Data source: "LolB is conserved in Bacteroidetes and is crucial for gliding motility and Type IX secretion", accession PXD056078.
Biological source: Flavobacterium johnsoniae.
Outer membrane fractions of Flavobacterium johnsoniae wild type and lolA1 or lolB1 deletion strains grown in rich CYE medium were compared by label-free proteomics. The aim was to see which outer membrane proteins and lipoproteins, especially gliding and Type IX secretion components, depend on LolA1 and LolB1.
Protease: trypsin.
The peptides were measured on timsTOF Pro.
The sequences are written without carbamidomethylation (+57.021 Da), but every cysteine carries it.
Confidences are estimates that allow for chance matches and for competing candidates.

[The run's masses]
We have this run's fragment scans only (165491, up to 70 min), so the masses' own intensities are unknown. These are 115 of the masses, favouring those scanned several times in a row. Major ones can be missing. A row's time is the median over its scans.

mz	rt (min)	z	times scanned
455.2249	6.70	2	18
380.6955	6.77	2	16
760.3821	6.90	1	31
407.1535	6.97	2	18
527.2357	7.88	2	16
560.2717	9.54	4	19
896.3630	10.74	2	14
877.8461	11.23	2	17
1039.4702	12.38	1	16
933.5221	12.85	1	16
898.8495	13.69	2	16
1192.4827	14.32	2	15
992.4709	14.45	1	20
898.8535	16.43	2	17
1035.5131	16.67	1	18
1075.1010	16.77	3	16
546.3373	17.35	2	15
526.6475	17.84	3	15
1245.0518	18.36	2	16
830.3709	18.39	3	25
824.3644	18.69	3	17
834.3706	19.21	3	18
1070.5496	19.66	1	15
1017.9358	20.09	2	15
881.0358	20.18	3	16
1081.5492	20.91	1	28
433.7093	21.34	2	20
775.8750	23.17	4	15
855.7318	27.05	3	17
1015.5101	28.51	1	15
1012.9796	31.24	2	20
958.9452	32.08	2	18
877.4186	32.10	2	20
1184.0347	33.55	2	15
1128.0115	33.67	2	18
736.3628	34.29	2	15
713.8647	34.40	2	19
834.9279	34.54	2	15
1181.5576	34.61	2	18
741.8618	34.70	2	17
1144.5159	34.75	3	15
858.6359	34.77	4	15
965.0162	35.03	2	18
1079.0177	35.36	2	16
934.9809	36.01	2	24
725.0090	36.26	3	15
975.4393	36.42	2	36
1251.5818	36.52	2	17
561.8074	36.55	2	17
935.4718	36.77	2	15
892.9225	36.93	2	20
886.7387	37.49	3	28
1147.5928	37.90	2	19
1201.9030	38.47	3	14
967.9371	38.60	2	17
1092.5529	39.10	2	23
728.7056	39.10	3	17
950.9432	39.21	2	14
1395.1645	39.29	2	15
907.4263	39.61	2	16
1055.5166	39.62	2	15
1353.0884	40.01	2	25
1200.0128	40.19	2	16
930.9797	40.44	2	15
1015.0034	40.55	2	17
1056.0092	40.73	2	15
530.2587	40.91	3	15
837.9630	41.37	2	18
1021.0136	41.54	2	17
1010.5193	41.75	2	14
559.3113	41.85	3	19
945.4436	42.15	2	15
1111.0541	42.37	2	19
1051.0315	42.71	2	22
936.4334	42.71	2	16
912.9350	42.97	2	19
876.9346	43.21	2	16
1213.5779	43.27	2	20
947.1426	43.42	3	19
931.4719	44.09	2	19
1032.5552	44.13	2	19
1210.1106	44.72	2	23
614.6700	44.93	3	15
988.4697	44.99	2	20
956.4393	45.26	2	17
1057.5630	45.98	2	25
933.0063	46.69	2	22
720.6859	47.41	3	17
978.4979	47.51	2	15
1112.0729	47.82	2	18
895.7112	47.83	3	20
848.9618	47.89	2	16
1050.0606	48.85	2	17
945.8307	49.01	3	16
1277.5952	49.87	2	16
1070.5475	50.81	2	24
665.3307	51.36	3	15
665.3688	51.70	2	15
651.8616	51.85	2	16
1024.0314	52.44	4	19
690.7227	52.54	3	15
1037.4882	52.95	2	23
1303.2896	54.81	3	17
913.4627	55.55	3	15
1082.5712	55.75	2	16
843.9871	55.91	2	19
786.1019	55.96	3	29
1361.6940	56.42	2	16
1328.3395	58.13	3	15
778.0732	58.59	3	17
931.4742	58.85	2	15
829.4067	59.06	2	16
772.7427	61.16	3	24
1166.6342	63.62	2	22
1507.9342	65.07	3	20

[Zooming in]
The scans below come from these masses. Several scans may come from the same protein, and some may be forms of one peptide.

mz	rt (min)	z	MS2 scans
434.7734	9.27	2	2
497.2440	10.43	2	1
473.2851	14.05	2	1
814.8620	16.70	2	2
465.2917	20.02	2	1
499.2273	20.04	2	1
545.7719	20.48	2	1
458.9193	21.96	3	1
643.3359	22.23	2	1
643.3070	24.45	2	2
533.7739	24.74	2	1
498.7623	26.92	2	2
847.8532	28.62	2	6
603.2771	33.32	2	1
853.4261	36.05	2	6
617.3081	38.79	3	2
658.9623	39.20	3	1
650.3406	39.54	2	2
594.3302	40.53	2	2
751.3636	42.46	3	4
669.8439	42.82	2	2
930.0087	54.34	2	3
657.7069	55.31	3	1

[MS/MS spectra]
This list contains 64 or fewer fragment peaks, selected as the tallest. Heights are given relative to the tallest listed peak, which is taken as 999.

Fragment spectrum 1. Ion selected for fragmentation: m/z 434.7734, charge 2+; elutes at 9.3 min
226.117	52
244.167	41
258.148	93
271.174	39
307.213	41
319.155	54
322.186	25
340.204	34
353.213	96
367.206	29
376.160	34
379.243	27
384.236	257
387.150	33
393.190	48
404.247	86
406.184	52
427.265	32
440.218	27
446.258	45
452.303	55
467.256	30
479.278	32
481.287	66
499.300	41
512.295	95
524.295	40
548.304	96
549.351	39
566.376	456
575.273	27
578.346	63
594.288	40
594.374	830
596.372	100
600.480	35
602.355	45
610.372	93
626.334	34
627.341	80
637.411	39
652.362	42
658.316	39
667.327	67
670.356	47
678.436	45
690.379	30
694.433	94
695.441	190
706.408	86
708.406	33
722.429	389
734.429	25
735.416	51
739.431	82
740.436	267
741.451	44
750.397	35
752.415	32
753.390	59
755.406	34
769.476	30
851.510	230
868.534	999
Candidate sequences:
#1 VRQPLQK - 90%
Source protein: Isoleucine--tRNA ligase (ileS, A5FM29)
Ion assignments: y2-NH3+ = 258.148, b3-NH3+ = 367.206, b3+ = 384.236, b4+ = 481.287, a5+ = 566.376, b5+ = 594.374, a6+ = 694.433, b6+ = 722.429, y6+ = 769.476, p+ = 868.534

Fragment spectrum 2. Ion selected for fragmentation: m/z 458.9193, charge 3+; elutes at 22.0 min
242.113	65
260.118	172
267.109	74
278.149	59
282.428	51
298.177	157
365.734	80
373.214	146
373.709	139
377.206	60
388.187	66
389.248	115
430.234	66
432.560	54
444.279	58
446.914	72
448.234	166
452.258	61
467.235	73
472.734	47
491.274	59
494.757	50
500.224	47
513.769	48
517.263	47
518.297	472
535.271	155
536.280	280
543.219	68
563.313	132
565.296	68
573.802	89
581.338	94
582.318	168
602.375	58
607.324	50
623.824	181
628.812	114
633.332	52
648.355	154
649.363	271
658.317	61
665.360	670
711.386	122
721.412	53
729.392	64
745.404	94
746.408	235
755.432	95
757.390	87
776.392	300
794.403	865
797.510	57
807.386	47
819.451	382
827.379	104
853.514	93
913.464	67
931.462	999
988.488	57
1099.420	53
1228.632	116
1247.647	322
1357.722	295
Candidate sequences:
#1 KTTIHEFEITR - 99%
Source protein: tRNA pseudouridine synthase B (truB, Q9RB36)
Ion assignments: internal HE = 267.109, y3+ = 389.248, b4+ = 444.279, y8-H2O++ = 513.769, y4+ = 518.297, internal HEFE = 543.219, b5+ = 581.338, y10++ = 623.824, y5+ = 665.360, y6-H2O+ = 776.392, y6+ = 794.403, y7+ = 931.462, y10-H2O+ = 1228.632

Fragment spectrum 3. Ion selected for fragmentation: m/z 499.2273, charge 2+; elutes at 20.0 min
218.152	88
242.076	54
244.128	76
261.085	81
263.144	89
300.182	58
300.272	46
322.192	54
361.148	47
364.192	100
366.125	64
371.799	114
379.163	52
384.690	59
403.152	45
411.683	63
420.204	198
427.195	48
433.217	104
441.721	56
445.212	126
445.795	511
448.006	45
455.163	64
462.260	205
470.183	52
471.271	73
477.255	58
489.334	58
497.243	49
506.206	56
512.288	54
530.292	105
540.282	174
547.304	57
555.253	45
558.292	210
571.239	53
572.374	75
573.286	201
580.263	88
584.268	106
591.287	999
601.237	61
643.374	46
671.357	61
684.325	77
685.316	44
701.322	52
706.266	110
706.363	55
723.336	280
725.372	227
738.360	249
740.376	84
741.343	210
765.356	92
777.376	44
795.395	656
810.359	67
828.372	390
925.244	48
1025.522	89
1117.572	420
Candidate sequences:
#1 DSGFEVTDK - 99%
Source protein: Isoleucine--tRNA ligase (ileS, A5FM29)
Ion assignments: b3-H2O+ = 242.076, y2-H2O+ = 244.128, y8++ = 441.721, y4+ = 462.260, y5-H2O+ = 573.286, y5+ = 591.287, y6+ = 738.360, y7-H2O+ = 777.376, y7+ = 795.395

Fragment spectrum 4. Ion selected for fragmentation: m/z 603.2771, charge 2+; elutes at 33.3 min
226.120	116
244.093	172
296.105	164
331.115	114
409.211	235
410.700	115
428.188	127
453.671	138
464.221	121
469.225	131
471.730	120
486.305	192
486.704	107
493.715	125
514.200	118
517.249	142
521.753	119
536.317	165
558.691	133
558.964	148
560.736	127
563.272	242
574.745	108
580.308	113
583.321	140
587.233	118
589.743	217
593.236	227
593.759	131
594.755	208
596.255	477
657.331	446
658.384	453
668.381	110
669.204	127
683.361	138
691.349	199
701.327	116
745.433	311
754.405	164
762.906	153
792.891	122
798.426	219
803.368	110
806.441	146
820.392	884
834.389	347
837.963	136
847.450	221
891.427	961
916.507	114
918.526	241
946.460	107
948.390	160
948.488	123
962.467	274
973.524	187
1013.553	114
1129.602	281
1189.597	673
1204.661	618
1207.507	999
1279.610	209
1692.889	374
Candidate sequences:
#1 ENAAYFTFDK - 99%
Source protein: Hypothetical lipoprotein (Fjoh_0625, A5FMA3)
Ion assignments: b2+ = 244.093, y3+ = 409.211, y6++ = 410.700, y5+ = 657.331, y6-NH3+ = 803.368, y6+ = 820.392, y7+ = 891.427, y8+ = 962.467

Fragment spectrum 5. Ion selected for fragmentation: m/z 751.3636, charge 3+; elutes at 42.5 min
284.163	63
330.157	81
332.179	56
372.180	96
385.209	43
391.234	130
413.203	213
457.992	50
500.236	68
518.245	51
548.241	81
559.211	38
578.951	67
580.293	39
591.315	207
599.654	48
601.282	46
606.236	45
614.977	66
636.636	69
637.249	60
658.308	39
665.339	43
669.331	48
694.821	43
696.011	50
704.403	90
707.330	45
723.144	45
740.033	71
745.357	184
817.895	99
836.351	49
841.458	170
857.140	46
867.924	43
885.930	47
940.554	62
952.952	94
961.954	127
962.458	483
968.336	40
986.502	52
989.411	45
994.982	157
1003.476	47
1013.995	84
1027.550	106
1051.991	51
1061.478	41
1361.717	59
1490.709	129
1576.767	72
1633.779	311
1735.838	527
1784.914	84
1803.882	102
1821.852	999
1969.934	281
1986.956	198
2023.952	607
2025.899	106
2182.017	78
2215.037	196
Candidate sequences:
#1 DLTTSTGSEDFASVHLAEFPK - 99%
Source protein: Isoleucine--tRNA ligase (ileS, A5FM29)
Ion assignments: y3+ = 391.234, b4-H2O+ = 413.203, b5-H2O+ = 500.236, b5+ = 518.245, y5+ = 591.315, b6-H2O+ = 601.282, b7-H2O+ = 658.308, y6+ = 704.403, y13++ = 745.357, y7+ = 841.458, y16++ = 867.924, y18-H2O++ = 952.952, y18++ = 961.954, b10-H2O+ = 989.411, y19-H2O++ = 1003.476, y9+ = 1027.550, y14+ = 1576.767, y15+ = 1633.779, y17-H2O+ = 1803.882, y17+ = 1821.852, y19+ = 2023.952

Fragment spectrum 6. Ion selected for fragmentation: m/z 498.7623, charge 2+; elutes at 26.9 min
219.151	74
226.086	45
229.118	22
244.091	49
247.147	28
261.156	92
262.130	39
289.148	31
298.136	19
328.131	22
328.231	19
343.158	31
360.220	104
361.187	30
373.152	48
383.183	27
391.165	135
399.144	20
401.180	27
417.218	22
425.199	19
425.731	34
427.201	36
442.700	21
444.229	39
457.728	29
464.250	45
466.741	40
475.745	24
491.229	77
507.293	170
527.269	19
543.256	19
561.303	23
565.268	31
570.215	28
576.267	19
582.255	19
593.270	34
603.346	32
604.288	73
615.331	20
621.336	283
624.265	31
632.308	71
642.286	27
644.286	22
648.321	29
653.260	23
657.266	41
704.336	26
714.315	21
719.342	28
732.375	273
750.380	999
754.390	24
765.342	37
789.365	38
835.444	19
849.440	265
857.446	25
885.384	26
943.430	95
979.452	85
Candidate sequences:
#1 FVENFVNK - 99%
Source protein: Isoleucine--tRNA ligase (ileS, A5FM29)
Ion assignments: a2+ = 219.151, internal VE = 229.118, internal EN = 244.091, b2+ = 247.147, y2+ = 261.156, y3+ = 360.220, internal NFV = 361.187, y4+ = 507.293, y5+ = 621.336, b6-NH3+ = 719.342, y6-H2O+ = 732.375, y6+ = 750.380, y7+ = 849.440

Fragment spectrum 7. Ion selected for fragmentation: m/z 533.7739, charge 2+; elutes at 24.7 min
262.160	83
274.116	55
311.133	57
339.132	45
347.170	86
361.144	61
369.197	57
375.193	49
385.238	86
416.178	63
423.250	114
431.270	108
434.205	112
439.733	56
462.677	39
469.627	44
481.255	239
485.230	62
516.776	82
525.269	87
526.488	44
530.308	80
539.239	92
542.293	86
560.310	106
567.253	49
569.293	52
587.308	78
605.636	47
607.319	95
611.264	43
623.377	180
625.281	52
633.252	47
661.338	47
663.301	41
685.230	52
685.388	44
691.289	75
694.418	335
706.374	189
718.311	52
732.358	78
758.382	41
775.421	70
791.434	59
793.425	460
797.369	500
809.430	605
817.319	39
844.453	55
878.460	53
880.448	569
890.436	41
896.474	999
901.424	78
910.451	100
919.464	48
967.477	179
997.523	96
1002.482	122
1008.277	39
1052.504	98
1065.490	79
Candidate sequences:
#1 WSSFQAVNK - 90%
Source protein: tRNA pseudouridine synthase B (truB, Q9RB36)
Ion assignments: b2+ = 274.116, b3+ = 361.144, y5-NH3+ = 542.293, y7-H2O+ = 775.421, y7+ = 793.425, y8+ = 880.448

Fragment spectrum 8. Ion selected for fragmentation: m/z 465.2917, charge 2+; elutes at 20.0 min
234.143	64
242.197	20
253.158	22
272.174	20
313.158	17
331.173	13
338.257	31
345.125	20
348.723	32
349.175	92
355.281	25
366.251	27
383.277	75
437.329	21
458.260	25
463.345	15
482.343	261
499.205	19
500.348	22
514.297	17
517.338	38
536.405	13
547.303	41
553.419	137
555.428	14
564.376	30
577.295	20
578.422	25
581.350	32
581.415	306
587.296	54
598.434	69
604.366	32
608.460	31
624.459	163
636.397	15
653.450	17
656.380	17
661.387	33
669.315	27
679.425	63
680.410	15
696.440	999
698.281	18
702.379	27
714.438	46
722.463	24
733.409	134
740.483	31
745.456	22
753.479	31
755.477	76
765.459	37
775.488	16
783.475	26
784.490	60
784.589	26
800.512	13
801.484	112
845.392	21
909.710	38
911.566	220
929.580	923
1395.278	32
Candidate sequences:
#1 RLLVVDSK - 98%
Source protein: Hypothetical lipoprotein (Fjoh_0625, A5FMA3)
Ion assignments: y2+ = 234.143, a2+ = 242.197, b6++ = 348.723, y3+ = 349.175, a3+ = 355.281, b3-NH3+ = 366.251, b3+ = 383.277, b4+ = 482.343, y5+ = 547.303, a5+ = 553.419, b5-NH3+ = 564.376, b5+ = 581.415, b6-NH3+ = 679.425, b6+ = 696.440, y7-H2O+ = 755.477, b7-H2O+ = 765.459, b7+ = 783.475, p+ = 929.580

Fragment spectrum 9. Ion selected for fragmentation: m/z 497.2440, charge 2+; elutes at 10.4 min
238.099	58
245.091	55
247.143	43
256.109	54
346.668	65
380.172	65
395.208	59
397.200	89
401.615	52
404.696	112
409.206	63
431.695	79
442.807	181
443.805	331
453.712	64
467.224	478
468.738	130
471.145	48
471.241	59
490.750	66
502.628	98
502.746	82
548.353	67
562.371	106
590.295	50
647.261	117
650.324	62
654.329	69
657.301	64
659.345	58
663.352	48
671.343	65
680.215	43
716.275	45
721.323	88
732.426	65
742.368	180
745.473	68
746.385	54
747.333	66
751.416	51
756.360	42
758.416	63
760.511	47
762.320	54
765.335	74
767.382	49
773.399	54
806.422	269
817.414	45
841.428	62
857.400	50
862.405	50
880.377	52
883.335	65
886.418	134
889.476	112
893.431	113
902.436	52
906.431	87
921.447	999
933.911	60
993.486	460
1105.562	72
Candidate sequences: no confident match

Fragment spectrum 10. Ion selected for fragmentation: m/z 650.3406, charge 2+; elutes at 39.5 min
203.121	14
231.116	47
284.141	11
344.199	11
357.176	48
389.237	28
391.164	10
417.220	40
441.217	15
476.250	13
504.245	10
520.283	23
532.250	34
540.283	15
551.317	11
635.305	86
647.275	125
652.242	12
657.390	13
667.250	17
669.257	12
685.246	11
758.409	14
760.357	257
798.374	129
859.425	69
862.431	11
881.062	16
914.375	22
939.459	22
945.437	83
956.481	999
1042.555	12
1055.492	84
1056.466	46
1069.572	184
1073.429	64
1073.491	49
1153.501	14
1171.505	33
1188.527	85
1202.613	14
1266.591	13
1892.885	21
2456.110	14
Candidate sequences:
#1 VMIPVLDDNQR - 99%
Source protein: Isoleucine--tRNA ligase (ileS, A5FM29)
Ion assignments: a2+ = 203.121, b2+ = 231.116, b3+ = 344.199, y3+ = 417.220, y4+ = 532.250, y5+ = 647.275, y6+ = 760.357, y7+ = 859.425, y8-NH3+ = 939.459, y8+ = 956.481, y9+ = 1069.572
Likely co-fragmented peptide: IDQFYDMIEK/2 at m/z 651.31, with b3+ = 357.176, y3+ = 389.237, b4+ = 504.245, y4+ = 520.283, y5+ = 635.305, y6+ = 798.374, y7+ = 945.437, y8+ = 1073.491, y9+ = 1188.527

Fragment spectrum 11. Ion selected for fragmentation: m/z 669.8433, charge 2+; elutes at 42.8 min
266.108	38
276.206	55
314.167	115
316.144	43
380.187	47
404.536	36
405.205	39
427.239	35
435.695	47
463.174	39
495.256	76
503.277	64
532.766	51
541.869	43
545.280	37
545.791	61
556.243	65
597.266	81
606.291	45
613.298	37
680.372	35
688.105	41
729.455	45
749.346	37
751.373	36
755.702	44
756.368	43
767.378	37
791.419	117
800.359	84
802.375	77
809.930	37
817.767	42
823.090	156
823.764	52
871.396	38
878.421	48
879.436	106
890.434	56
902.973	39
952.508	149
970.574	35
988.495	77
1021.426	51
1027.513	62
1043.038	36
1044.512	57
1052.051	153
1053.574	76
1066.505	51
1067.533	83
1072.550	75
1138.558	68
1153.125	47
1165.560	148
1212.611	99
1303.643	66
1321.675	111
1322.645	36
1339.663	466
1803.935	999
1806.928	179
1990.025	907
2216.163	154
Candidate sequences:
#1 LSAPVAPFFM(ox)DK - 90%
Source protein: Isoleucine--tRNA ligase (ileS, A5FM29)
Ion assignments: y4+ = 556.243, y11++ = 613.298, y6+ = 800.359, y7+ = 871.396, y9+ = 1067.533, y10+ = 1138.558

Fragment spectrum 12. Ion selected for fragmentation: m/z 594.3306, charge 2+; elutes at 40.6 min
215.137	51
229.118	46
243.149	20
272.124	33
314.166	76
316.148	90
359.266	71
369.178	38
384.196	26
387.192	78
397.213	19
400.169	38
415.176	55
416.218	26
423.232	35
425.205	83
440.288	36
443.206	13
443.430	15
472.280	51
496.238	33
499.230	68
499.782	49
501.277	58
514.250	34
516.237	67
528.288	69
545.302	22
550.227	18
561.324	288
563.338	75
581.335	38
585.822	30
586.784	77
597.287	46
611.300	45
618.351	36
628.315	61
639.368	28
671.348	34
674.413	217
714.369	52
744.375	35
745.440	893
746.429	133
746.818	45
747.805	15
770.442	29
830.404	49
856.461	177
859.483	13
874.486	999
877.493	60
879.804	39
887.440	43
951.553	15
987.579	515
Candidate sequences:
#1 AEIEAISDLVK - 99%
Source protein: Isoleucine--tRNA ligase (ileS, A5FM29)
Ion assignments: internal DL = 229.118, b3+ = 314.166, internal ISD = 316.148, y3+ = 359.266, b4-H2O+ = 425.205, b4+ = 443.206, b5-H2O+ = 496.238, b5+ = 514.250, y5+ = 561.324, p-NH3++ = 585.822, y6+ = 674.413, b7+ = 714.369, y7+ = 745.440, y8-H2O+ = 856.461, y8+ = 874.486, y9+ = 987.579

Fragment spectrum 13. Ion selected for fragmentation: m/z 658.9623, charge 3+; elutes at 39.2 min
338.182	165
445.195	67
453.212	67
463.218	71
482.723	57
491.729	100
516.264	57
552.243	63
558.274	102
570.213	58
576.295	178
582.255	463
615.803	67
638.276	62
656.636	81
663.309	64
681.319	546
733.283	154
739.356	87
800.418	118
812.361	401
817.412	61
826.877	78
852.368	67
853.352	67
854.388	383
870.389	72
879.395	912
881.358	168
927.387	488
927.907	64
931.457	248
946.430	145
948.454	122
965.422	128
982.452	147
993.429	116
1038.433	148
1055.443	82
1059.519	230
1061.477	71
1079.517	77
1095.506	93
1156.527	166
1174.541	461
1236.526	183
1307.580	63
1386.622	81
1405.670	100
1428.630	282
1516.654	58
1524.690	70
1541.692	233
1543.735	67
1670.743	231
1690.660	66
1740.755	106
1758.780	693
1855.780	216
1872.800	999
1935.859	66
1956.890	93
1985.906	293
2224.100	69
Candidate sequences:
#1 TDSHEYFLQDYLDSNK - 99%
Source protein: Hypothetical lipoprotein (Fjoh_0625, A5FMA3)
Ion assignments: y4+ = 463.218, y8-H2O++ = 482.723, y8++ = 491.729, b9-H2O++ = 552.243, b5+ = 570.213, y5+ = 576.295, b6+ = 733.283, y6+ = 739.356, y7+ = 854.388, y8-NH3+ = 965.422, y8+ = 982.452, b8+ = 993.429, b10+ = 1236.526, y11+ = 1405.670, y14-H2O+ = 1740.755, y14+ = 1758.780, y15-H2O+ = 1855.780

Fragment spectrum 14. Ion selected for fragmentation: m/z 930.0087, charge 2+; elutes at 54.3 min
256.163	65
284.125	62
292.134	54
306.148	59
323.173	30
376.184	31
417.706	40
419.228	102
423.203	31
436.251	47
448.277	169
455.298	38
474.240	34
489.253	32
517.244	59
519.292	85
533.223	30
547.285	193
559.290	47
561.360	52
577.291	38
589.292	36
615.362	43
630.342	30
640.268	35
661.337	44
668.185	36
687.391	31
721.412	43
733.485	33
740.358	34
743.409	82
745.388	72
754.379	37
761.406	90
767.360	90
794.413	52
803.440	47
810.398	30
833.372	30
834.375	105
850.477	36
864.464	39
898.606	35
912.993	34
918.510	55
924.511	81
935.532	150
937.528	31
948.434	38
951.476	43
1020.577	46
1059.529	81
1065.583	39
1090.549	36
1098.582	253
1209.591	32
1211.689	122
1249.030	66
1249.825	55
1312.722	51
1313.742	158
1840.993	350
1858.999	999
Candidate sequences:
#1 IAAYQTLYTCLLTISK - 99%
Source protein: Isoleucine--tRNA ligase (ileS, A5FM29)
Ion assignments: b3+ = 256.163, b4+ = 419.228, y4+ = 448.277, a5+ = 519.292, b5+ = 547.285, y5+ = 561.360, b7-H2O+ = 743.409, b7+ = 761.406, y15-H2O++ = 864.464, y8-NH3+ = 918.510, y8+ = 935.532, y9+ = 1098.582, y10+ = 1211.689, y11+ = 1312.722, p+ = 1858.999

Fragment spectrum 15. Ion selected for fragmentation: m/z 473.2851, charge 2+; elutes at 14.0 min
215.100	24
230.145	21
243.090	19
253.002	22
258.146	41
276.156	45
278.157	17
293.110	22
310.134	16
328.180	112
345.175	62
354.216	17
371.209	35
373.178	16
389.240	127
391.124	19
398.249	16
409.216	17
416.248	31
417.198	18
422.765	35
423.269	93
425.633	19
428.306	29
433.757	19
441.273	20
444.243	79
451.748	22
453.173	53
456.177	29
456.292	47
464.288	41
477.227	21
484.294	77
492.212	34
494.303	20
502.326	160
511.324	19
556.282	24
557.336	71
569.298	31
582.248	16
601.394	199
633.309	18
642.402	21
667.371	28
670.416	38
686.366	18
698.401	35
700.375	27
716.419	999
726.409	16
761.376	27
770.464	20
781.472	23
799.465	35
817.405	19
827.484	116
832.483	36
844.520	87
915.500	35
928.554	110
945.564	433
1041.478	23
Candidate sequences:
#1 TKDVIIEK - 99%
Source protein: Hypothetical lipoprotein (Fjoh_0625, A5FMA3)
Ion assignments: y2-H2O+ = 258.146, y2+ = 276.156, b3+ = 345.175, y3+ = 389.240, y7++ = 422.765, internal DVII = 441.273, b4+ = 444.243, p-H2O++ = 464.288, y4+ = 502.326, b5+ = 557.336, y5+ = 601.394, b6+ = 670.416, y6-H2O+ = 698.401, y6+ = 716.419, b7+ = 799.465, y7-NH3+ = 827.484, y7+ = 844.520, p+ = 945.564

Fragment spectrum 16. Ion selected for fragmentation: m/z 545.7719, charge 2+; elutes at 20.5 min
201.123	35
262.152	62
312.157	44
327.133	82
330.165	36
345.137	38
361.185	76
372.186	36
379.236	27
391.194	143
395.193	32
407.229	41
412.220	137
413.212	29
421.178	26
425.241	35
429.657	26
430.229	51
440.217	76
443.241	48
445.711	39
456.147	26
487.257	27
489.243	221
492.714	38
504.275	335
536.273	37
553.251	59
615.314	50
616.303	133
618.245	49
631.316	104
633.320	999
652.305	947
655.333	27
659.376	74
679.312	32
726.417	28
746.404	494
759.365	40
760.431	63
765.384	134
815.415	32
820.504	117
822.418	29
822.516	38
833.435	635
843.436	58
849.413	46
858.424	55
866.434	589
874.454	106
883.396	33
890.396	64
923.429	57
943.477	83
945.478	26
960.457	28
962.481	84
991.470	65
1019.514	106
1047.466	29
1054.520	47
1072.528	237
Candidate sequences:
#1 AGESIEIESR - 99%
Source protein: tRNA pseudouridine synthase B (truB, Q9RB36)
Ion assignments: internal SI = 201.123, y2+ = 262.152, internal ESI-H2O = 312.157, b4-H2O+ = 327.133, internal ESI = 330.165, b4+ = 345.137, y3+ = 391.194, b5-H2O+ = 440.217, y4-NH3+ = 487.257, y4+ = 504.275, y5-H2O+ = 615.314, y5-NH3+ = 616.303, y5+ = 633.320, y6+ = 746.404, y7-H2O+ = 815.415, y7+ = 833.435, y8+ = 962.481, y9+ = 1019.514

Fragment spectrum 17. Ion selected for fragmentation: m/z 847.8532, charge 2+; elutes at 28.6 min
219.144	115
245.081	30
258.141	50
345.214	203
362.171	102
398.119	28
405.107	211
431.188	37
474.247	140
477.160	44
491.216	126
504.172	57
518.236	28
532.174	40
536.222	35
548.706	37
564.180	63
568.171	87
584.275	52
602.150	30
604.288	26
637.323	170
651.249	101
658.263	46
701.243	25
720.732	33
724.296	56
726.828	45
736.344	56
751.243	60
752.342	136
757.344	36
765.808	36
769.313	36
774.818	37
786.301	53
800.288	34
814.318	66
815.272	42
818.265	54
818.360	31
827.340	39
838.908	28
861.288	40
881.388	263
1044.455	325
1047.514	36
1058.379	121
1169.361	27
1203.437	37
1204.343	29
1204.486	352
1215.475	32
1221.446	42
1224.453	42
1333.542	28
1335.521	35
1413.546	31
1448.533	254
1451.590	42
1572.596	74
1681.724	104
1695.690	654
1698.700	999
Candidate sequences:
#1 FVDECYEDYEPTK - 99%
Source protein: Isoleucine--tRNA ligase (ileS, A5FM29)
Ion assignments: y3+ = 345.214, b3+ = 362.171, internal DEC = 405.107, y4+ = 474.247, b4+ = 491.216, internal DECY = 568.171, y5+ = 637.323, b5+ = 651.249, y10-H2O++ = 658.263, y6+ = 752.342, y12-NH3++ = 765.808, b6+ = 814.318, y7+ = 881.388, y8+ = 1044.455, b8+ = 1058.379, b9-H2O+ = 1203.437, y9+ = 1204.486, b9+ = 1221.446, y10+ = 1333.542, y11+ = 1448.533

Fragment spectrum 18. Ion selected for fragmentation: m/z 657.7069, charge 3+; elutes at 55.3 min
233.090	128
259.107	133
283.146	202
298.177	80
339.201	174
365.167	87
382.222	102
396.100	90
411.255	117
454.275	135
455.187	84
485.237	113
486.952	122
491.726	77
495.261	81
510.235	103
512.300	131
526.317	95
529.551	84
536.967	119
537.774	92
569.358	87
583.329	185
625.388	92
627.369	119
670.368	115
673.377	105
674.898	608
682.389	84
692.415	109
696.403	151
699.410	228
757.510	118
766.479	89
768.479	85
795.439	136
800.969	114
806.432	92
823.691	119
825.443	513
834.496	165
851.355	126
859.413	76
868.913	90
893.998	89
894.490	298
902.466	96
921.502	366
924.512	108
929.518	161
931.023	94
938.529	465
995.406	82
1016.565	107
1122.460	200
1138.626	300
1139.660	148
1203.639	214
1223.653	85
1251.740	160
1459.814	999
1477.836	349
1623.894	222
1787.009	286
Candidate sequences:
#1 IAYFQPLSILEIEAVHK - 99%
Source protein: DNA repair protein RecO (recO, A5FM31)
Ion assignments: internal PLS = 298.177, internal QPL = 339.201, y4+ = 454.275, b4+ = 495.261, internal AYFQ = 510.235, y9++ = 526.317, y5+ = 583.329, y12++ = 674.898, y6+ = 696.403, y7+ = 825.443, y15++ = 893.998, b8-H2O+ = 902.466, y8-NH3+ = 921.502, y16++ = 929.518, y8+ = 938.529, b9-NH3+ = 1016.565, y10+ = 1138.626, y11+ = 1251.740, y13-NH3+ = 1459.814, y14+ = 1623.894, y15+ = 1787.009

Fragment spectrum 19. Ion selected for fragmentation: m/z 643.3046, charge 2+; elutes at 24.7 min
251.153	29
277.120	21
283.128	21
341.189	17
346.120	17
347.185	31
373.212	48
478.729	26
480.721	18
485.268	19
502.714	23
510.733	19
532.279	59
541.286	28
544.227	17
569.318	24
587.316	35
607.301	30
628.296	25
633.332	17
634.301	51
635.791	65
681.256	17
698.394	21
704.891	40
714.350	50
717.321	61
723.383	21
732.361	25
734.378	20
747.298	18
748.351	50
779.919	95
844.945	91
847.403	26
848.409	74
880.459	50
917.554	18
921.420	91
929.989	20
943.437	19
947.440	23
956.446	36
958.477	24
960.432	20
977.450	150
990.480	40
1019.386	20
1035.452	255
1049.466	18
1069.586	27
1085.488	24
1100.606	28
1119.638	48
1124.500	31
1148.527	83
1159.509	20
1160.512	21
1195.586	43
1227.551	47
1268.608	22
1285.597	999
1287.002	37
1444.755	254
Candidate sequences:
#1 HLNGFSEYYR - 90%
Source protein: Hypothetical lipoprotein (Fjoh_0625, A5FMA3)
Ion assignments: b2+ = 251.153, b3-H2O+ = 347.185, p-H2O++ = 634.301, y5+ = 717.321, y7+ = 921.420, y8+ = 1035.452, y9+ = 1148.527, p+ = 1285.597

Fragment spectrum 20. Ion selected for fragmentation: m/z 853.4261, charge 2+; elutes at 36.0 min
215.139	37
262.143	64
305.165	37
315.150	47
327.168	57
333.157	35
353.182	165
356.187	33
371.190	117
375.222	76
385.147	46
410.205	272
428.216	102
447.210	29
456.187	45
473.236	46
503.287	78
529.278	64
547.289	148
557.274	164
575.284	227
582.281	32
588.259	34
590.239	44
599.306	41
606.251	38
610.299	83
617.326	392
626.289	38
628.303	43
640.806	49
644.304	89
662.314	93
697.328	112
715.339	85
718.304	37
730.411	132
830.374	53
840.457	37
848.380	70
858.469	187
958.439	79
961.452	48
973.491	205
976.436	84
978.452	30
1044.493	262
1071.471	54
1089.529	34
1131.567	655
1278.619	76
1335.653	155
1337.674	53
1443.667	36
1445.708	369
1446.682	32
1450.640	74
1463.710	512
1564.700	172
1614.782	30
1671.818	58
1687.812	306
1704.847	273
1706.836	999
Candidate sequences:
#1 EIQGFSADQINQLDK - 99%
Source protein: Isoleucine--tRNA ligase (ileS, A5FM29)
Ion assignments: a2+ = 215.139, y2+ = 262.143, internal QGF = 333.157, b3-H2O+ = 353.182, b3+ = 371.190, y3+ = 375.222, b4-H2O+ = 410.205, b4+ = 428.216, y4+ = 503.287, a5+ = 547.289, b5-H2O+ = 557.274, b5+ = 575.284, y5-H2O+ = 599.306, y5+ = 617.326, b6-H2O+ = 644.304, b6+ = 662.314, b7-H2O+ = 715.339, y6+ = 730.411, b8-H2O+ = 830.374, y7-H2O+ = 840.457, b8+ = 848.380, y7+ = 858.469, b9-H2O+ = 958.439, y8+ = 973.491, b9+ = 976.436, b10+ = 1089.529, y10+ = 1131.567, y11+ = 1278.619, y12+ = 1335.653, y13-H2O+ = 1445.708, y13-NH3+ = 1446.682, y13+ = 1463.710

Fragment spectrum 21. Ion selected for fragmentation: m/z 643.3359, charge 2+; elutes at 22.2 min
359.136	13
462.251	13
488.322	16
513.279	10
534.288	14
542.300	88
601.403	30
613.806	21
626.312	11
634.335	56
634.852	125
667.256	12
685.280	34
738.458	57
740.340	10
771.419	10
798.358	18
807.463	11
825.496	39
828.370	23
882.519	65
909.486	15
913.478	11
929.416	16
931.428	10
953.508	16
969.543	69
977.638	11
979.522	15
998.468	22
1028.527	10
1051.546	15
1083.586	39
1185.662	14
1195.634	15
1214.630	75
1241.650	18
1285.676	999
Candidate sequences:
#1 AMNSGSHLTVLR - 99%
Source protein: tRNA pseudouridine synthase B (truB, Q9RB36)
Ion assignments: y4+ = 488.322, y10++ = 542.300, y5+ = 601.403, p-H2O++ = 634.335, b7-H2O+ = 667.256, b7+ = 685.280, y6+ = 738.458, b8+ = 798.358, y7+ = 825.496, y8+ = 882.519, y9+ = 969.543, b10+ = 998.468, y10+ = 1083.586, y11+ = 1214.630, p+ = 1285.676

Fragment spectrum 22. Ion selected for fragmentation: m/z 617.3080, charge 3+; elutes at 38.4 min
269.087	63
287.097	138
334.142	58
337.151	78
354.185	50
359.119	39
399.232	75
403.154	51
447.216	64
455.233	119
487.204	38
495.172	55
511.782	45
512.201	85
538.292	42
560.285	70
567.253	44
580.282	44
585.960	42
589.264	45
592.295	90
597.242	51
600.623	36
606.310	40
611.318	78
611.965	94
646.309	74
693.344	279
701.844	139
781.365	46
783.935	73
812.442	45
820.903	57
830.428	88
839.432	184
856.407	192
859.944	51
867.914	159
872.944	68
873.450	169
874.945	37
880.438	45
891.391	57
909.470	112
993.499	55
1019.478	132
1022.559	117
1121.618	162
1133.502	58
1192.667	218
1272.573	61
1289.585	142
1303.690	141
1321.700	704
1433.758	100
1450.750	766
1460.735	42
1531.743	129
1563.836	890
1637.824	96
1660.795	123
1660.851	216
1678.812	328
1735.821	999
Candidate sequences:
#1 DGNLEEAVLKNEDYIK - 99%
Source protein: Isoleucine--tRNA ligase (ileS, A5FM29)
Ion assignments: b3-H2O+ = 269.087, b3+ = 287.097, internal NED = 359.119, y7++ = 455.233, y8++ = 511.782, b5-NH3+ = 512.201, y4+ = 538.292, b11++ = 592.295, p-H2O+++ = 611.318, y6+ = 781.365, y14-H2O++ = 830.428, y14++ = 839.432, y7+ = 909.470, y8+ = 1022.559, y9+ = 1121.618, y10+ = 1192.667, y11-H2O+ = 1303.690, y11+ = 1321.700, y12+ = 1450.750, y13+ = 1563.836, y14-NH3+ = 1660.851

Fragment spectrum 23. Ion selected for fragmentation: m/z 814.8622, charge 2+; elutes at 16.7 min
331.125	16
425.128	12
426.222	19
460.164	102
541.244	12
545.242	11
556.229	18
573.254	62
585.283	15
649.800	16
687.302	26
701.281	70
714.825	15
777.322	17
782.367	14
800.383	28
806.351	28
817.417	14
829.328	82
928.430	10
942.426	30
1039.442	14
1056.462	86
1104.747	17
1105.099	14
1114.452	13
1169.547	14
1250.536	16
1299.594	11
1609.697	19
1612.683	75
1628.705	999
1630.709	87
Candidate sequences:
#1 SNEEINIQCDNRH - 99%
Source protein: Hypothetical lipoprotein (Fjoh_0625, A5FMA3)
Ion assignments: b3+ = 331.125, y3+ = 426.222, b4+ = 460.164, y4+ = 541.244, b5-NH3+ = 556.229, b5+ = 573.254, y9++ = 585.283, y10++ = 649.800, b6+ = 687.302, y5+ = 701.281, b7-H2O+ = 782.367, b7+ = 800.383, p-NH3++ = 806.351, y6+ = 829.328, b8+ = 928.430, y7+ = 942.426, y8-NH3+ = 1039.442, y8+ = 1056.462, y9+ = 1169.547, p+ = 1628.705

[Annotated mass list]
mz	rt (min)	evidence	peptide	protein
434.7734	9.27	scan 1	VRQPLQK	ileS
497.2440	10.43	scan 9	unassigned	-
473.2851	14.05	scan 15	TKDVIIEK	Hypothetical lipoprotein (A5FMA3)
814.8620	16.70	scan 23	SNEEINIQCDNRH	Hypothetical lipoprotein (A5FMA3)
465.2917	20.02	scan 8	RLLVVDSK	Hypothetical lipoprotein (A5FMA3)
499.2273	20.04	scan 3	DSGFEVTDK	ileS
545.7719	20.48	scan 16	AGESIEIESR	truB
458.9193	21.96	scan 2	KTTIHEFEITR	truB
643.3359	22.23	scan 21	AMNSGSHLTVLR	truB
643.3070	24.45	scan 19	HLNGFSEYYR	Hypothetical lipoprotein (A5FMA3)
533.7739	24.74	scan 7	WSSFQAVNK	truB
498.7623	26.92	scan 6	FVENFVNK	ileS
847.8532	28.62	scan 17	FVDECYEDYEPTK	ileS
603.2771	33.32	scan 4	ENAAYFTFDK	Hypothetical lipoprotein (A5FMA3)
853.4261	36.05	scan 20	EIQGFSADQINQLDK	ileS
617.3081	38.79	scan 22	DGNLEEAVLKNEDYIK	ileS
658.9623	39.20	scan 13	TDSHEYFLQDYLDSNK	Hypothetical lipoprotein (A5FMA3)
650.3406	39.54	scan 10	VMIPVLDDNQR	ileS
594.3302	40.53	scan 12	AEIEAISDLVK	ileS
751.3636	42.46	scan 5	DLTTSTGSEDFASVHLAEFPK	ileS
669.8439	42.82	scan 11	LSAPVAPFFM(ox)DK	ileS
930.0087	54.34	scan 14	IAAYQTLYTCLLTISK	ileS
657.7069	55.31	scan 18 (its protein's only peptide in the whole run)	IAYFQPLSILEIEAVHK	recO (rests on one peptide)

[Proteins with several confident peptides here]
- Scans 1, 3, 5, 6, 10, 11, 12, 14, 17, 20 and 22: 11 peptides of Isoleucine--tRNA ligase (ileS, A5FM29). These scans cover residues 782-794, 829-856, 860-888, 915-943, 986-1000, 1069-1077 and 1085-1100 of its 1133 residues.
- Scans 2, 7, 16 and 21: 4 peptides of tRNA pseudouridine synthase B (truB, Q9RB36). These scans cover residues 20-28, 147-167 and 195-206 of its 229 residues.
- Scans 4, 8, 13, 15, 19 and 23: 6 peptides of Hypothetical lipoprotein (Fjoh_0625, A5FMA3). These scans cover residues 97-106, 174-183, 239-254, 260-275 and 331-343 of its 343 residues.